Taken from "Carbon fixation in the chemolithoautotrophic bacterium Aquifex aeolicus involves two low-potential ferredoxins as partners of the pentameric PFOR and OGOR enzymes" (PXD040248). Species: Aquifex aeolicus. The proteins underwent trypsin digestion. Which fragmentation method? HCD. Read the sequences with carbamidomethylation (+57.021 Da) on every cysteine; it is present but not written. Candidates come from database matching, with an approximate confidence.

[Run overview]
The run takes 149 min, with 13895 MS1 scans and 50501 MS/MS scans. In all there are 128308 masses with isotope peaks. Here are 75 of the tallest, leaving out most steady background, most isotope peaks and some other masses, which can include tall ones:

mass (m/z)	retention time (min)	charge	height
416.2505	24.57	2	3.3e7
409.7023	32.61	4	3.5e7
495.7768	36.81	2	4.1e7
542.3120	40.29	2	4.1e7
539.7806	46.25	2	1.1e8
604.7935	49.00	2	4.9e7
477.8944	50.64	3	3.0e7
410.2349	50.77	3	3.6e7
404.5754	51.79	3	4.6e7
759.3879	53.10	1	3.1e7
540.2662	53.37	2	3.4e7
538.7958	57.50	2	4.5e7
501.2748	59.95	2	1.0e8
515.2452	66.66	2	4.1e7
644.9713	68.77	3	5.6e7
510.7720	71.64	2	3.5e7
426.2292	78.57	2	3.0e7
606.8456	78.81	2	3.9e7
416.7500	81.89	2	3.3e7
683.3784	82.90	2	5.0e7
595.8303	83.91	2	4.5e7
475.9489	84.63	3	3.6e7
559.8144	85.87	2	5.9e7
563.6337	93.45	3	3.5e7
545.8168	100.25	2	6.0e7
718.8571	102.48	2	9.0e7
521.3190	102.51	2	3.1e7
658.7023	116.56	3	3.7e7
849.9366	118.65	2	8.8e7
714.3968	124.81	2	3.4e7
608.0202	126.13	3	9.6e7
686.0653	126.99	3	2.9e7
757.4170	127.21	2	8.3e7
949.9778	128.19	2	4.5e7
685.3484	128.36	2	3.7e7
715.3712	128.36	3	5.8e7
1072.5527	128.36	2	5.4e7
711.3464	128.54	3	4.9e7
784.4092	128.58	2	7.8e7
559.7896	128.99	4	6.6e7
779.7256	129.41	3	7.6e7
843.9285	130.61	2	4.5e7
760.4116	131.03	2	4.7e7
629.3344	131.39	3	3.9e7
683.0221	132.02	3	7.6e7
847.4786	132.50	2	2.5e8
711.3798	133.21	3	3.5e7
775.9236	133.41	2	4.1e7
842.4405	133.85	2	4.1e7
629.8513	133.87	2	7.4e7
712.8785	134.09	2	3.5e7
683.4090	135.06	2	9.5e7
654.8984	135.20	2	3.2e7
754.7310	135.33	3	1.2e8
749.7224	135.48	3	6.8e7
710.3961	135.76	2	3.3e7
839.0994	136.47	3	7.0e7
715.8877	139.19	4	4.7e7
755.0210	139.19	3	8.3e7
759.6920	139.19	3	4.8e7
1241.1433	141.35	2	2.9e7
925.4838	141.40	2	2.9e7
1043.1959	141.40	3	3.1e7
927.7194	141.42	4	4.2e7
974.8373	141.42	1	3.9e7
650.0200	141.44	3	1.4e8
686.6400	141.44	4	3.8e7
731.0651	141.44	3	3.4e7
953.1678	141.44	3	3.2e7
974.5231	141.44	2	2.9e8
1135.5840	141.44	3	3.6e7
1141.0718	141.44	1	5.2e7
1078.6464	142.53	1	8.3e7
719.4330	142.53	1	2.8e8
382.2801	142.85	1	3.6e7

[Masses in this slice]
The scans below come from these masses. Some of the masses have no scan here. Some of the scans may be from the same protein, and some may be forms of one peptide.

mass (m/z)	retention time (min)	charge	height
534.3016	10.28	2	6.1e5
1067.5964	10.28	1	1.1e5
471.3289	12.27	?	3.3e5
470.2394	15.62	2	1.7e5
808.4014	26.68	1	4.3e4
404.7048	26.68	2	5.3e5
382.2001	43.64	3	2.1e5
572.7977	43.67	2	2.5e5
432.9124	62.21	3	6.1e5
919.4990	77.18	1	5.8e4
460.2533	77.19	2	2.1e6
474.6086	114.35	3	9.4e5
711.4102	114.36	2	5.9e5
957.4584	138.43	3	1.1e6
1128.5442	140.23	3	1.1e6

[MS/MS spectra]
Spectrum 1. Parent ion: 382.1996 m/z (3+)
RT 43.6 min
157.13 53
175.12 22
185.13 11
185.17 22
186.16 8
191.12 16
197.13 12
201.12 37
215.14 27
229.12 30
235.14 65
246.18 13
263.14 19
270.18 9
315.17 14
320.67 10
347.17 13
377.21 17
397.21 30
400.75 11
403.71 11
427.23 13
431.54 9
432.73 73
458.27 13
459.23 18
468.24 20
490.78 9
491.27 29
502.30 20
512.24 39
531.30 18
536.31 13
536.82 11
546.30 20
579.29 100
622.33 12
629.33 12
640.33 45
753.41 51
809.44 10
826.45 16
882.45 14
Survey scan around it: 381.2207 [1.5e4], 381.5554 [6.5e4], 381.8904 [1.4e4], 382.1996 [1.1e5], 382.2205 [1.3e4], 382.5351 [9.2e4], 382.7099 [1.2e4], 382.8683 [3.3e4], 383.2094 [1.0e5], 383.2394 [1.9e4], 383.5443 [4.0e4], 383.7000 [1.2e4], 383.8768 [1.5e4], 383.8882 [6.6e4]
Peptide candidates:
1) YVELKDSYK | 99%
From: CTP synthase (pyrG, O67353)
Peaks accounted for: 432.73 y7-H2O++, 235.14 a2+, 753.41 y6+, 640.33 y5+, 512.24 y4+, 397.21 y3+, 491.27 y8++, 263.14 b2+, 377.21 y6++, 882.45 y7+, 622.33 y5-H2O+, 320.67 y5++

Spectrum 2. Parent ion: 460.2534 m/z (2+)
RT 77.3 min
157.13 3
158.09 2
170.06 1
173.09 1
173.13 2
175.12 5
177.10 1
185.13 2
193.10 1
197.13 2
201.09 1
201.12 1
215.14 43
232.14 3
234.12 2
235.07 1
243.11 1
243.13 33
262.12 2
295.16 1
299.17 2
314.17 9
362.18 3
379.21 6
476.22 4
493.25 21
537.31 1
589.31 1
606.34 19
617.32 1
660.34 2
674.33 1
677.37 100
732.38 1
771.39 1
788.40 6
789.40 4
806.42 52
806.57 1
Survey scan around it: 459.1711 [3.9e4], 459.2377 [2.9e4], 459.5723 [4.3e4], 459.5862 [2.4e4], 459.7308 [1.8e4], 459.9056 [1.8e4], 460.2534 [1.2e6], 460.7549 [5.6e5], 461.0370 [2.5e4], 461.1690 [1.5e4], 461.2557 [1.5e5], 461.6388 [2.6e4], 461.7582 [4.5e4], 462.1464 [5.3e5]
Peptide candidates:
1) IEALNFGR | 99%
From: CTP synthase (pyrG, O67353)
Peaks accounted for: 677.37 y6+, 806.42 y7+, 215.14 a2+, 243.13 b2+, 493.25 y4+, 606.34 y5+, 314.17 b3+, 788.40 y7-H2O+, 379.21 y3+, 175.12 y1+, 476.22 y4-NH3+, 232.14 y2+, 362.18 y3-NH3+, 157.13 int(AL-CO), 299.17 int(ALN), 660.34 y6-NH3+, 262.12 int(NF), 158.09 y1-NH3+, 234.12 int(NF-CO), 185.13 int(AL), 589.31 y5-NH3+, 201.09 int(EA), 295.16 y5-NH3++, 173.09 int(EA-CO)

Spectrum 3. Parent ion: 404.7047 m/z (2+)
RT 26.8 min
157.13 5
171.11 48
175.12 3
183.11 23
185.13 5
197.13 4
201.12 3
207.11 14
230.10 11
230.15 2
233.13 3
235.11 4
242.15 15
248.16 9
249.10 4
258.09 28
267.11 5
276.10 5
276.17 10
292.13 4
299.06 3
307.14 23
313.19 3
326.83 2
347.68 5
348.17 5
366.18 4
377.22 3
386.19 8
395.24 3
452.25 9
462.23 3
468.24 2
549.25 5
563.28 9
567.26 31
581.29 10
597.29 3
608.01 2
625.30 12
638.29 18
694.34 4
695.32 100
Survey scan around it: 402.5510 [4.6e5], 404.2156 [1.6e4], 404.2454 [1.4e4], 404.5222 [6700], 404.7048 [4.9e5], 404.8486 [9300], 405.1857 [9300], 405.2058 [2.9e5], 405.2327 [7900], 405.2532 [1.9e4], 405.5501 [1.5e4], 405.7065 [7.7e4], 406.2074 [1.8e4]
Peptide candidates:
1) LGAYPCK | 95%
From: CTP synthase (pyrG, O67353)
Peaks accounted for: 695.32 y6+, 171.11 b2+, 567.26 y4+, 258.09 int(PC), 307.14 y2+, 638.29 y5+, 242.15 b3+, 207.11 int(AY-CO), 230.10 int(PC-CO), 386.19 y3-H2O+, 549.25 y4-H2O+, 235.11 int(AY), 292.13 int(GAY)

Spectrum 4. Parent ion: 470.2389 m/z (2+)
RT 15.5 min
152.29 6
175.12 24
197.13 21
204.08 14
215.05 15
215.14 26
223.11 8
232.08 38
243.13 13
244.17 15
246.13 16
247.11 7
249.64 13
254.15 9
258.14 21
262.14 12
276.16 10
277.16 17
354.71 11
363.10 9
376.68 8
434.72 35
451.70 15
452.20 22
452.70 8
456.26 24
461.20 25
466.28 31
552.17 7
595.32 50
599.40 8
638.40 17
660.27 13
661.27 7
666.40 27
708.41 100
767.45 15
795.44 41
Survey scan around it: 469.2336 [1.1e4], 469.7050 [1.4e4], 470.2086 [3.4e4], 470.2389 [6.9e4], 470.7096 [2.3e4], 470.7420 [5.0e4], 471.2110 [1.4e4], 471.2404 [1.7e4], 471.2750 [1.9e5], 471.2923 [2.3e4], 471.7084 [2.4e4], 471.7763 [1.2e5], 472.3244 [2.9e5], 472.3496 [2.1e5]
Peptide candidates:
1) ACLEYKR | 99%
From: CTP synthase (pyrG, O67353)
Peaks accounted for: 708.41 y5+, 595.32 y4+, 232.08 b2+, 434.72 y6++, 466.28 y3+, 175.12 y1+, 204.08 a2+, 354.71 y5++

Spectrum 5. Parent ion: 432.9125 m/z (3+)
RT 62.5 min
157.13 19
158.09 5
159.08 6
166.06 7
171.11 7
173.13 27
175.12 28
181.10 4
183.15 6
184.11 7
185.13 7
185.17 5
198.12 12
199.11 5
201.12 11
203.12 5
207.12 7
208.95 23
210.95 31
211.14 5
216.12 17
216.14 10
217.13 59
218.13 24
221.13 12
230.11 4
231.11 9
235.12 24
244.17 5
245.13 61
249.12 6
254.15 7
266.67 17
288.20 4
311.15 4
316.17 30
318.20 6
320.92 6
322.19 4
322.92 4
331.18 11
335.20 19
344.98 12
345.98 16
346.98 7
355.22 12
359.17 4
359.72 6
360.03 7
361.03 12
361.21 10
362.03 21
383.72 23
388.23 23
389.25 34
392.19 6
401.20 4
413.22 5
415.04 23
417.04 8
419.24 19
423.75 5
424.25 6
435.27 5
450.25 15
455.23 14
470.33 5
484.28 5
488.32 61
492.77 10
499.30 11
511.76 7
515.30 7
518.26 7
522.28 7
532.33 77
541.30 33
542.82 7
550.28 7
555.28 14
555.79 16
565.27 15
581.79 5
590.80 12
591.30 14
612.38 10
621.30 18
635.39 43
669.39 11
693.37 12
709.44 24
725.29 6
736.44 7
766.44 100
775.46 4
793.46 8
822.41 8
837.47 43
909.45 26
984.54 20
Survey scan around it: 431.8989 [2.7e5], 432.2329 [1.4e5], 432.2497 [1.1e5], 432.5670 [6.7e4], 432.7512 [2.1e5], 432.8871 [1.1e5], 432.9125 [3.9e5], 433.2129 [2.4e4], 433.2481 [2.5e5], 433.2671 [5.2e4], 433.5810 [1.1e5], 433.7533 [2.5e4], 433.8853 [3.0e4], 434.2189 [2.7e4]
Peptide candidates:
1) SKPFAPHPLFR | 99%
From: CTP synthase (pyrG, O67353)
Peaks accounted for: 766.44 y6+, 532.33 y4+, 837.47 y7+, 541.30 y9++, 316.17 int(PFA), 175.12 y1+, 383.72 y6++, 984.54 y8+, 335.20 y5++, 419.24 y7++, 266.67 y4++, 198.12 b2-H2O+, 669.39 y5+, 216.14 b2+, 492.77 y8++, 515.30 y4-NH3+, 550.28 int(PFAPH), 158.09 y1-NH3+, 435.27 y3+, 199.11 b2-NH3+, 413.22 int(PFAP), 322.19 y2+
Apparently also in the isolation window: LASLSEKDFQR (3+, m/z 431.90): 185.13 b2+, 450.25 y3+, 565.27 y4+, 693.37 y5+, 822.41 y6+, 909.45 y7+

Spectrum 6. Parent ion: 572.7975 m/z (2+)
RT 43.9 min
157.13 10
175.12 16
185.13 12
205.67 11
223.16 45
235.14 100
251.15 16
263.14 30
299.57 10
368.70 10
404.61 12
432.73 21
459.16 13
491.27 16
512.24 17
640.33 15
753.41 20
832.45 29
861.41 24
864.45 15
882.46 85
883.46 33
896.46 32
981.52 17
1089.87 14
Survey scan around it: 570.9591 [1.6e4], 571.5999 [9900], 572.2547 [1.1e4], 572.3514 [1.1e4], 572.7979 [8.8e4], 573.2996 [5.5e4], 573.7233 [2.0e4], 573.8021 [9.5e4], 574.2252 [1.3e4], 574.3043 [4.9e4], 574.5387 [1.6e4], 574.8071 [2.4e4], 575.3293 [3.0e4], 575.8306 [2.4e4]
Same neutral mass as scan 1, at another charge and at about the same time. The peaks in common include scan 1's b2+, y4+, y5+, y6+, y7+ and y8++.
Peptide candidates:
1) YVELKDSYK | 99%
From: CTP synthase (pyrG, O67353)
Peaks accounted for: 235.14 a2+, 882.46 y7+, 263.14 b2+, 432.73 y7-H2O++, 753.41 y6+, 981.52 y8+, 512.24 y4+, 491.27 y8++, 864.45 y7-H2O+, 640.33 y5+, 368.70 y6-NH3++

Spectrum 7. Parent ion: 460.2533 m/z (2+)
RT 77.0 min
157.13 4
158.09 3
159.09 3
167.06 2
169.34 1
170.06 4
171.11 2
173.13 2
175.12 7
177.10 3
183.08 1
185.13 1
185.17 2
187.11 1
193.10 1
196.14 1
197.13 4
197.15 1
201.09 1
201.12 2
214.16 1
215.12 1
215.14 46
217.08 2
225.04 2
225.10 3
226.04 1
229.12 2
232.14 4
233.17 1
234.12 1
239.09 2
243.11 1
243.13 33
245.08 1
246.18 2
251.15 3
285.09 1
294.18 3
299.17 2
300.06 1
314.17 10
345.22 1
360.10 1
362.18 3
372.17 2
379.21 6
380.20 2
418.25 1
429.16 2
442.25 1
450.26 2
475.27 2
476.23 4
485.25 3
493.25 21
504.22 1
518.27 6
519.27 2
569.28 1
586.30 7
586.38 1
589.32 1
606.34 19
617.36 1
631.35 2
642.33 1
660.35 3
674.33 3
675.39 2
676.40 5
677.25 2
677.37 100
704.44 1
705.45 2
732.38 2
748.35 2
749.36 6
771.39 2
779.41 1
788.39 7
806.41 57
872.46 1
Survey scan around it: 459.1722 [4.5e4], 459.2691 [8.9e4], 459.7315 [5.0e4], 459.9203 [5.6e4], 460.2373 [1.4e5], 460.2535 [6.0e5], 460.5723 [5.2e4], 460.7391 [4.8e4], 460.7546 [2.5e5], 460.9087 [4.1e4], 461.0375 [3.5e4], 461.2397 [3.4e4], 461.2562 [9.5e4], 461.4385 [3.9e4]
The same precursor as scan 2 and at about the same time. The peaks in common include scan 2's b3+, y1+, y2+, y3+, y4+, y5+, y6+ and y7+.
Peptide candidates:
1) IEALNFGR | 99%
From: CTP synthase (pyrG, O67353)
Peaks accounted for: 677.37 y6+, 806.41 y7+, 215.14 a2+, 243.13 b2+, 493.25 y4+, 606.34 y5+, 314.17 b3+, 175.12 y1+, 379.21 y3+, 232.14 y2+, 157.13 int(AL-CO), 476.23 y4-NH3+, 362.18 y3-NH3+, 158.09 y1-NH3+, 660.35 y6-NH3+, 299.17 int(ALN), 183.08 int(EA-H2O), 185.13 int(AL), 201.09 int(EA), 215.12 y2-NH3+

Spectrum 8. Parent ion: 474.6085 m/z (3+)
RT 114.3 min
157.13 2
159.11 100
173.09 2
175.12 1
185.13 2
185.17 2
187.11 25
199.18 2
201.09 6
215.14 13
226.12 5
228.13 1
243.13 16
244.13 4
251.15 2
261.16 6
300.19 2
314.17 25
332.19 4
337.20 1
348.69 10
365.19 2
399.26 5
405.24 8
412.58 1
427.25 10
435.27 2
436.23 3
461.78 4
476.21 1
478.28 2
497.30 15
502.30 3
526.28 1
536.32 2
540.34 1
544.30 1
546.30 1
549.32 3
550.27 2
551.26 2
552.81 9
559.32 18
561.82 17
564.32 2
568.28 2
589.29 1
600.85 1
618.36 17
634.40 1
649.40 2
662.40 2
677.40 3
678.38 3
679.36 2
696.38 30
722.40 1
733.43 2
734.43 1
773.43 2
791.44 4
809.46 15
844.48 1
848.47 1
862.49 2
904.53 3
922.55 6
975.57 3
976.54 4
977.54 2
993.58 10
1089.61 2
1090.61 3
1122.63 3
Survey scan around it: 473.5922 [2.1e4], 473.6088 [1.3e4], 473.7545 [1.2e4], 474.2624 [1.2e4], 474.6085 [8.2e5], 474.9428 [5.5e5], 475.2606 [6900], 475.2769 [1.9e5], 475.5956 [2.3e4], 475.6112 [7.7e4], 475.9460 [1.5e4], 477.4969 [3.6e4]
Peptide candidates:
1) SVIEALIHGGIANK | 99%
From: CTP synthase (pyrG, O67353)
Peaks accounted for: 159.11 a2+, 696.38 y7+, 314.17 int(IEA), 187.11 b2+, 559.32 y6+, 618.36 y12++, 561.82 y11++, 243.13 int(IE), 497.30 y10++, 809.46 y8+, 215.14 int(IE-CO), 993.58 y10+, 348.69 y7++, 427.25 int(IEAL), 552.81 y11-H2O++, 405.24 y8++, 922.55 y9+, 201.09 int(EA), 261.16 y2+, 461.78 y9++, 332.19 y3+, 244.13 y2-NH3+, 502.30 y5+, 1122.63 y11+, 157.13 int(AL-CO), 679.36 y7-NH3+, 977.54 b10+, 300.19 b3+, 365.19 int(IHGG), 251.15 int(IH), 185.13 int(AL), 173.09 int(EA-CO), 435.27 int(ALIH), 412.58 y12+++, 228.13 int(GGI)

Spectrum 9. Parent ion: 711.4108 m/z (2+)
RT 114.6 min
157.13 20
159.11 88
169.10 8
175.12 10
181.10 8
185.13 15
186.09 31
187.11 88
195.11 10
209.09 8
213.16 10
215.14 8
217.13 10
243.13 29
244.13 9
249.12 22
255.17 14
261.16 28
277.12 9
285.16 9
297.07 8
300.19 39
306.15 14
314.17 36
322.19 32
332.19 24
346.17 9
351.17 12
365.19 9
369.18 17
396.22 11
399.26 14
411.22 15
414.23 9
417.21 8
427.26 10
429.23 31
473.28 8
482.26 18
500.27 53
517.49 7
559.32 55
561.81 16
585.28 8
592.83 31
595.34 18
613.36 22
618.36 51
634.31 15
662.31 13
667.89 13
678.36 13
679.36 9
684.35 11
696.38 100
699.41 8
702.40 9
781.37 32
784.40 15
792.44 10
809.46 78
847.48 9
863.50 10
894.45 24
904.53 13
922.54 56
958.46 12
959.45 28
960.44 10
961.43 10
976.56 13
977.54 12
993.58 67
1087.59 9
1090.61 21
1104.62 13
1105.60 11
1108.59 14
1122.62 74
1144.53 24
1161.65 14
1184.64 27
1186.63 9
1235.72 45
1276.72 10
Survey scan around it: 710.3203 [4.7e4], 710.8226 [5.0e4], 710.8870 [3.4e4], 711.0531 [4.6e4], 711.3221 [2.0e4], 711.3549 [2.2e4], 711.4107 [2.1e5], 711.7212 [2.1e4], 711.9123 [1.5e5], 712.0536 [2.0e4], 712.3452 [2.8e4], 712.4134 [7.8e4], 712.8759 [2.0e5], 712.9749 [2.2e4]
Same neutral mass as scan 8, at another charge and at about the same time. The peaks in common include scan 8's y6+, y7+, y8+, y9+, y10+, y11+, y11++ and y12++.
Peptide candidates:
1) SVIEALIHGGIANK | 99%
From: CTP synthase (pyrG, O67353)
Peaks accounted for: 696.38 y7+, 187.11 b2+, 159.11 a2+, 809.46 y8+, 1122.62 y11+, 993.58 y10+, 922.54 y9+, 559.32 y6+, 500.27 b5+, 618.36 y12++, 1235.72 y12+, 300.19 b3+, 314.17 int(IEA), 429.23 b4+, 186.09 int(AN), 243.13 int(IE), 261.16 y2+, 332.19 y3+, 613.36 b6+, 1090.61 b11+, 157.13 int(AL-CO), 482.26 b5-H2O+, 595.34 b6-H2O+, 561.81 y11++, 185.13 int(AL), 411.22 b4-H2O+, 1161.65 b12+, 976.56 y10-NH3+, 1104.62 y11-H2O+, 667.89 y13++, 977.54 b10+, 1105.60 y11-NH3+, 213.16 int(VI), 863.50 b8+, 792.44 y8-NH3+, 427.26 int(IEAL), 702.40 precursor-H2O++, 679.36 y7-NH3+, 244.13 y2-NH3+, 365.19 int(IHGG), 169.10 b2-H2O+, 215.14 int(IE-CO)

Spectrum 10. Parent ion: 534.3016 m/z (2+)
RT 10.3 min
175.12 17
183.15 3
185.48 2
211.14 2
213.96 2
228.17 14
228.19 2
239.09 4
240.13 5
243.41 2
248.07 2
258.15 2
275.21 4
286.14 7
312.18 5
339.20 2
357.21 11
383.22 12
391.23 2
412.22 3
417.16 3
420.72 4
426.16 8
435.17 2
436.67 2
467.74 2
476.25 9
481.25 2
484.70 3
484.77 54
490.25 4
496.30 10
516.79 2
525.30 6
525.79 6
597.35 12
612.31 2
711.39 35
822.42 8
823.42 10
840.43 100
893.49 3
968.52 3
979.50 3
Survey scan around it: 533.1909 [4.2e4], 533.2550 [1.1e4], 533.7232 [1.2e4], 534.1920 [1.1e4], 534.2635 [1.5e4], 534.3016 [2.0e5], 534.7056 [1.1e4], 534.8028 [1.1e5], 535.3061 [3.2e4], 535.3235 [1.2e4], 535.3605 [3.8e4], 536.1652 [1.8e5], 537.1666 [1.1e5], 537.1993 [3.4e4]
Peptide candidates:
1) VKENTLAHR | 99%
From: CTP synthase (pyrG, O67353)
Peaks accounted for: 840.43 y7+, 484.77 y8++, 711.39 y6+, 175.12 y1+, 228.17 b2+, 597.35 y5+, 383.22 y3+, 357.21 b3+, 496.30 y4+, 823.42 y7-NH3+, 476.25 y8-NH3++, 822.42 y7-H2O+, 525.79 precursor-NH3++, 525.30 precursor-H2O++, 240.13 int(KE-H2O), 312.18 y2+, 420.72 y7++, 893.49 b8+, 968.52 y8+, 258.15 int(KE), 339.20 b3-H2O+, 211.14 b2-NH3+

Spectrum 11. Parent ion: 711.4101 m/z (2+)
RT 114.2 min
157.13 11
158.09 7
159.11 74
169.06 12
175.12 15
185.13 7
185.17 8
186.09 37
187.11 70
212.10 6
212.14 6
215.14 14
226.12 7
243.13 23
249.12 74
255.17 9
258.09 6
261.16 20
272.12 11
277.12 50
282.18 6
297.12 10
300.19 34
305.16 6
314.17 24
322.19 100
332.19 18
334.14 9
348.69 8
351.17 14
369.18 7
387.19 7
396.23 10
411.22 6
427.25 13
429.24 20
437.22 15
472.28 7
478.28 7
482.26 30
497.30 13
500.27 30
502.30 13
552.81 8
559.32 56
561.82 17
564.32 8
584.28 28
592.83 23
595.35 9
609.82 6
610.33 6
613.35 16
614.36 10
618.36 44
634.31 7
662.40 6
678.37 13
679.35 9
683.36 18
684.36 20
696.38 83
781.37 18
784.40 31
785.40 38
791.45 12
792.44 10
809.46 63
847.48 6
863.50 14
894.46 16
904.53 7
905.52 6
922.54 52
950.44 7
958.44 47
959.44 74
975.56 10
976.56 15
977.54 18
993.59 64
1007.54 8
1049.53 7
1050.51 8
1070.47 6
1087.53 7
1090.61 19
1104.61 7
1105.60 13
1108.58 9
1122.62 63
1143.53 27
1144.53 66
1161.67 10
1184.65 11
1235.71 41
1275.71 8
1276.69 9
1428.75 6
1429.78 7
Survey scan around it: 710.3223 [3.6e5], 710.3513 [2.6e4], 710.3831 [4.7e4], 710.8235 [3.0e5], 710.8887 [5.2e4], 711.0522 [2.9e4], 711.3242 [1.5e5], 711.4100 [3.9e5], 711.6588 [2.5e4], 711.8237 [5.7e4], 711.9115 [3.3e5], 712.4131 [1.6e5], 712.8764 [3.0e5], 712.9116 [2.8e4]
Same precursor as scan 9 and at about the same time. Shared peaks include scan 9's y7+, y8+, y9+, y10+, y11+, y11++, y12+ and y12++.
Peptide candidates:
1) SVIEALIHGGIANK | 99%
From: CTP synthase (pyrG, O67353)
Peaks accounted for: 696.38 y7+, 159.11 a2+, 187.11 b2+, 993.59 y10+, 1122.62 y11+, 809.46 y8+, 559.32 y6+, 922.54 y9+, 618.36 y12++, 1235.71 y12+, 186.09 int(AN), 300.19 b3+, 482.26 b5-H2O+, 500.27 b5+, 314.17 int(IEA), 243.13 int(IE), 429.24 b4+, 261.16 y2+, 977.54 b10+, 332.19 y3+, 561.82 y11++, 613.35 b6+, 976.56 y10-NH3+, 863.50 b8+, 215.14 int(IE-CO), 1105.60 y11-NH3+, 497.30 y10++, 502.30 y5+, 427.25 int(IEAL), 157.13 int(AL-CO), 1161.67 b12+, 792.44 y8-NH3+, 595.35 b6-H2O+, 679.35 y7-NH3+, 348.69 y7++, 1275.71 b13+, 552.81 y11-H2O++, 158.09 int(AN-CO), 472.28 a5+, 185.13 int(AL), 1104.61 y11-H2O+, 905.52 y9-NH3+, 282.18 b3-H2O+, 411.22 b4-H2O+

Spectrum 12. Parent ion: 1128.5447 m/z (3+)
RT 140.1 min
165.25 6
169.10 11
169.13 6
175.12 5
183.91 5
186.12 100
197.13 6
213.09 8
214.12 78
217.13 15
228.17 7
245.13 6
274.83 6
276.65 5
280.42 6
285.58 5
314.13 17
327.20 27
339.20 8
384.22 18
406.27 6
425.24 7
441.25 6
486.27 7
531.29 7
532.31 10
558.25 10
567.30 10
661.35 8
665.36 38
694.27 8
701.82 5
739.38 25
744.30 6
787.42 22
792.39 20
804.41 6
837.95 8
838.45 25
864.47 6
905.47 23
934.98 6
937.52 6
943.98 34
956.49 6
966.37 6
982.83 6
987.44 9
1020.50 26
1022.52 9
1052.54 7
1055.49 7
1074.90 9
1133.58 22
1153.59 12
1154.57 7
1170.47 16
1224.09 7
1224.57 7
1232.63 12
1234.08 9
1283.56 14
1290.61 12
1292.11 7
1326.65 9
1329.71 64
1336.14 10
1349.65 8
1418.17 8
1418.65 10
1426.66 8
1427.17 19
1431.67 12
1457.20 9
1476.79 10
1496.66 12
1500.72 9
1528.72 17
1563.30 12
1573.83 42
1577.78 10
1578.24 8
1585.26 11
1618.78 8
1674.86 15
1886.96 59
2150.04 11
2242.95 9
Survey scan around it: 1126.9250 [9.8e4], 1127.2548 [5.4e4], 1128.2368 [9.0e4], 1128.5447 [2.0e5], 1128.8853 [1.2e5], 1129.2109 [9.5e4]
Peptide candidates:
1) NVLGFSNANSTEFDPDTPFPVIDIMEEQKK as its M+1 isotope | 99%
From: CTP synthase (pyrG, O67353)
Peaks accounted for: 186.12 a2+, 214.12 b2+, 1329.71 y11+, 1886.96 y16+, 1573.83 y13+, 665.36 y11++, 943.98 y16++, 327.20 b3+, 1020.50 y8+, 838.45 y14++ 13C, 905.47 y7+, 1133.58 y9+, 787.42 y13++, 792.39 y6+, 1427.17 y25++ 13C, 384.22 b4+, 1528.72 y27++, 314.13 int(PDT), 217.13 int(PF-CO), 1674.86 y14+, 1496.66 b14+, 1290.61 y22++, 1585.26 y28++, 567.30 y9++, 1476.79 y12+, 558.25 int(PDTPF), 532.31 y4+, 987.44 b10-NH3+, 837.95 y14++, 661.35 y5+, 1418.17 y25-NH3++, 1426.66 y25++, 213.09 int(DP), 1618.78 b29++, 425.24 int(PVID), 531.29 b5+, 169.13 int(PV-CO), 934.98 y16-H2O++, 245.13 int(PF), 441.25 int(PFPV), 197.13 int(PV)

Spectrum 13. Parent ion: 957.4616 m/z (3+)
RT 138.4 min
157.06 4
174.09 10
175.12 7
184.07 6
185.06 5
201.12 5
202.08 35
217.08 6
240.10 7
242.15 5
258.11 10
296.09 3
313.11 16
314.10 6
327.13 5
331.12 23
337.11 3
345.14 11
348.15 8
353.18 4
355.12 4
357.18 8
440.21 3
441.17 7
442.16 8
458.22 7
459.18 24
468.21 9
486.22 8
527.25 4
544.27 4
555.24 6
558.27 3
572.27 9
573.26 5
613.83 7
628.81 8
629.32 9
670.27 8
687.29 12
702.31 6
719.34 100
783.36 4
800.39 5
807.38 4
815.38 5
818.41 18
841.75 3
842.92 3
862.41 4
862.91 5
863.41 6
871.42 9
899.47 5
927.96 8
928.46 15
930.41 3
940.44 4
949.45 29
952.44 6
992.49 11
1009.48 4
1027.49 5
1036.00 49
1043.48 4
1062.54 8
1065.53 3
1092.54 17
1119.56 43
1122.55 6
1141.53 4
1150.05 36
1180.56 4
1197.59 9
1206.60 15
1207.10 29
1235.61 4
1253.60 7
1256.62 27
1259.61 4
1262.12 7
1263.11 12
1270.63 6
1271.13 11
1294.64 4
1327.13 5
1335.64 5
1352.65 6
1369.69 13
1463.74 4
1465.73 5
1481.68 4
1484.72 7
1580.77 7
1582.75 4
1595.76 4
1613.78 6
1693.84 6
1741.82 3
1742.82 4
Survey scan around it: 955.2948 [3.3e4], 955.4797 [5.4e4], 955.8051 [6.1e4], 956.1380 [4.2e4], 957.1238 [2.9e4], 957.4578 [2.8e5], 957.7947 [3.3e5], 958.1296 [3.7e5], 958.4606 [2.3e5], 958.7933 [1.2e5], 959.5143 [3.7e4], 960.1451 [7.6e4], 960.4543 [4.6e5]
Peptide candidates:
1) NSEQLDISELQEDIHGIMVPGGFGER | 99%
From: CTP synthase (pyrG, O67353)
Peaks accounted for: 719.34 y7+, 1036.00 y19++, 1119.56 y11+, 1150.05 y21++, 202.08 b2+, 1207.10 y22++ 13C, 949.45 y9+, 1256.62 y12+, 459.18 b4+, 331.12 b3+, 818.41 y8+, 1092.54 y20++, 313.11 b3-H2O+, 928.46 y17++ 13C, 1206.60 y22++, 1369.69 y13+, 687.29 b6+, 1271.13 y23++ 13C, 992.49 y18++, 345.14 int(SEQ), 174.09 a2+, 258.11 int(EQ), 572.27 b5+, 629.32 y12++ 13C, 871.42 y16++, 1197.59 y22-H2O++, 927.96 y17++, 357.18 int(QLD), 628.81 y12++, 670.27 b6-NH3+, 442.16 b4-NH3+, 1062.54 y10+, 486.22 int(EQLD), 240.10 int(EQ-H2O), 175.12 y1+, 458.22 int(SEQL), 1484.72 y14+, 441.17 b4-H2O+, 314.10 b3-NH3+, 217.08 int(SE), 952.44 b17-H2O++, 863.41 y16-NH3++ 13C, 555.24 b5-NH3+, 1270.63 y23++, 1613.78 y15+, 184.07 b2-H2O+, 185.06 b2-NH3+, 1027.49 y19-NH3++, 242.15 int(QL), 201.12 int(IS), 327.13 int(SEQ-H2O), 862.91 y16-NH3++, 544.27 a5+, 807.38 y15++, 1742.82 y16+ 13C, 1141.53 y21-NH3++, 862.41 y16-H2O++, 1595.76 y15-H2O+, 1741.82 y16+

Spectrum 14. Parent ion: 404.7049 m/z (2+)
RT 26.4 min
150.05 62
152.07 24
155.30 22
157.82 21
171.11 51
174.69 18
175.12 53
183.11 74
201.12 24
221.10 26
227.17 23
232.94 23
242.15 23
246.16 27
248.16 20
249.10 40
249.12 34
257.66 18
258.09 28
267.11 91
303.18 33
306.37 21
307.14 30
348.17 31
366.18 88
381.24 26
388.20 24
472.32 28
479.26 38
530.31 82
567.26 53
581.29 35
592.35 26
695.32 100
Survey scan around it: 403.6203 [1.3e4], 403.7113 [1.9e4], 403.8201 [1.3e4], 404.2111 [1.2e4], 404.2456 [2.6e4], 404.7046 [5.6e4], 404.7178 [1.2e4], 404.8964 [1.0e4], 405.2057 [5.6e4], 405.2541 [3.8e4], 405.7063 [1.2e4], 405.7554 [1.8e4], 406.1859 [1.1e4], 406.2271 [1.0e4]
Same precursor as scan 3 and at about the same time. Recurring here: scan 3's b2+, b3+, y2+, y4+ and y6+.
Peptide candidates:
1) LGAYPCK | 90%
From: CTP synthase (pyrG, O67353)
Peaks accounted for: 695.32 y6+, 567.26 y4+, 171.11 b2+, 307.14 y2+, 242.15 b3+

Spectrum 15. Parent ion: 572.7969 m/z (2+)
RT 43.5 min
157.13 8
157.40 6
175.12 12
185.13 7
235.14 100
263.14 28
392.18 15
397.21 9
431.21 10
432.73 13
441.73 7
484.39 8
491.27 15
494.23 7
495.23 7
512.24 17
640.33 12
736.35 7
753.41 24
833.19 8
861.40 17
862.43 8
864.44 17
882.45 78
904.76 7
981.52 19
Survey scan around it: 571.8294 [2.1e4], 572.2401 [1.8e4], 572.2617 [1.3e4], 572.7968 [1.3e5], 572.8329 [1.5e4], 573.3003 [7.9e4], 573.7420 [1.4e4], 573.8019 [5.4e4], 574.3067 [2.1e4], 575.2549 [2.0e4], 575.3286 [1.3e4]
Same precursor as scan 6 and at about the same time. Recurring here: that scan's b2+, y4+, y5+, y6+, y7+, y8+ and y8++.
Peptide candidates:
1) YVELKDSYK | 99%
From: CTP synthase (pyrG, O67353)
Peaks accounted for: 235.14 a2+, 882.45 y7+, 263.14 b2+, 753.41 y6+, 981.52 y8+, 512.24 y4+, 864.44 y7-H2O+, 392.18 b3+, 491.27 y8++, 432.73 y7-H2O++, 640.33 y5+, 397.21 y3+, 494.23 y4-H2O+, 441.73 y7++

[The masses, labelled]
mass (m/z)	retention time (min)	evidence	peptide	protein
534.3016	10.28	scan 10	VKENTLAHR	pyrG
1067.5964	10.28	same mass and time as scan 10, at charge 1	VKENTLAHR	pyrG
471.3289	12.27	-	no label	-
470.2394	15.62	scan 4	ACLEYKR	pyrG
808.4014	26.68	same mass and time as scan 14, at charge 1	LGAYPCK	pyrG
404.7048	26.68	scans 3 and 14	LGAYPCK	pyrG
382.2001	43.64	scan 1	YVELKDSYK	pyrG
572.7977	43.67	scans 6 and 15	YVELKDSYK	pyrG
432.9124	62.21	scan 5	SKPFAPHPLFR	pyrG
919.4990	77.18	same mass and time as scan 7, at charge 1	IEALNFGR	pyrG
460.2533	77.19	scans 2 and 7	IEALNFGR	pyrG
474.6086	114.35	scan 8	SVIEALIHGGIANK	pyrG
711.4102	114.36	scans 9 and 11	SVIEALIHGGIANK	pyrG
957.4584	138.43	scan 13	NSEQLDISELQEDIHGIMVPGGFGER	pyrG
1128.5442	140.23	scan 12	NVLGFSNANSTEFDPDTPFPVIDIMEEQKK as its M+1 isotope	pyrG

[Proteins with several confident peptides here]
- Scans 1, 2, 3, 4, 5, 6, 7, 8, 9, 10, 11, 12, 13, 14 and 15: 9 peptides of CTP synthase (pyrG, O67353). These scans cover residues 297-319, 328-353, 359-366, 389-418, 428-443, 507-517 and 522-528 of its 531 residues.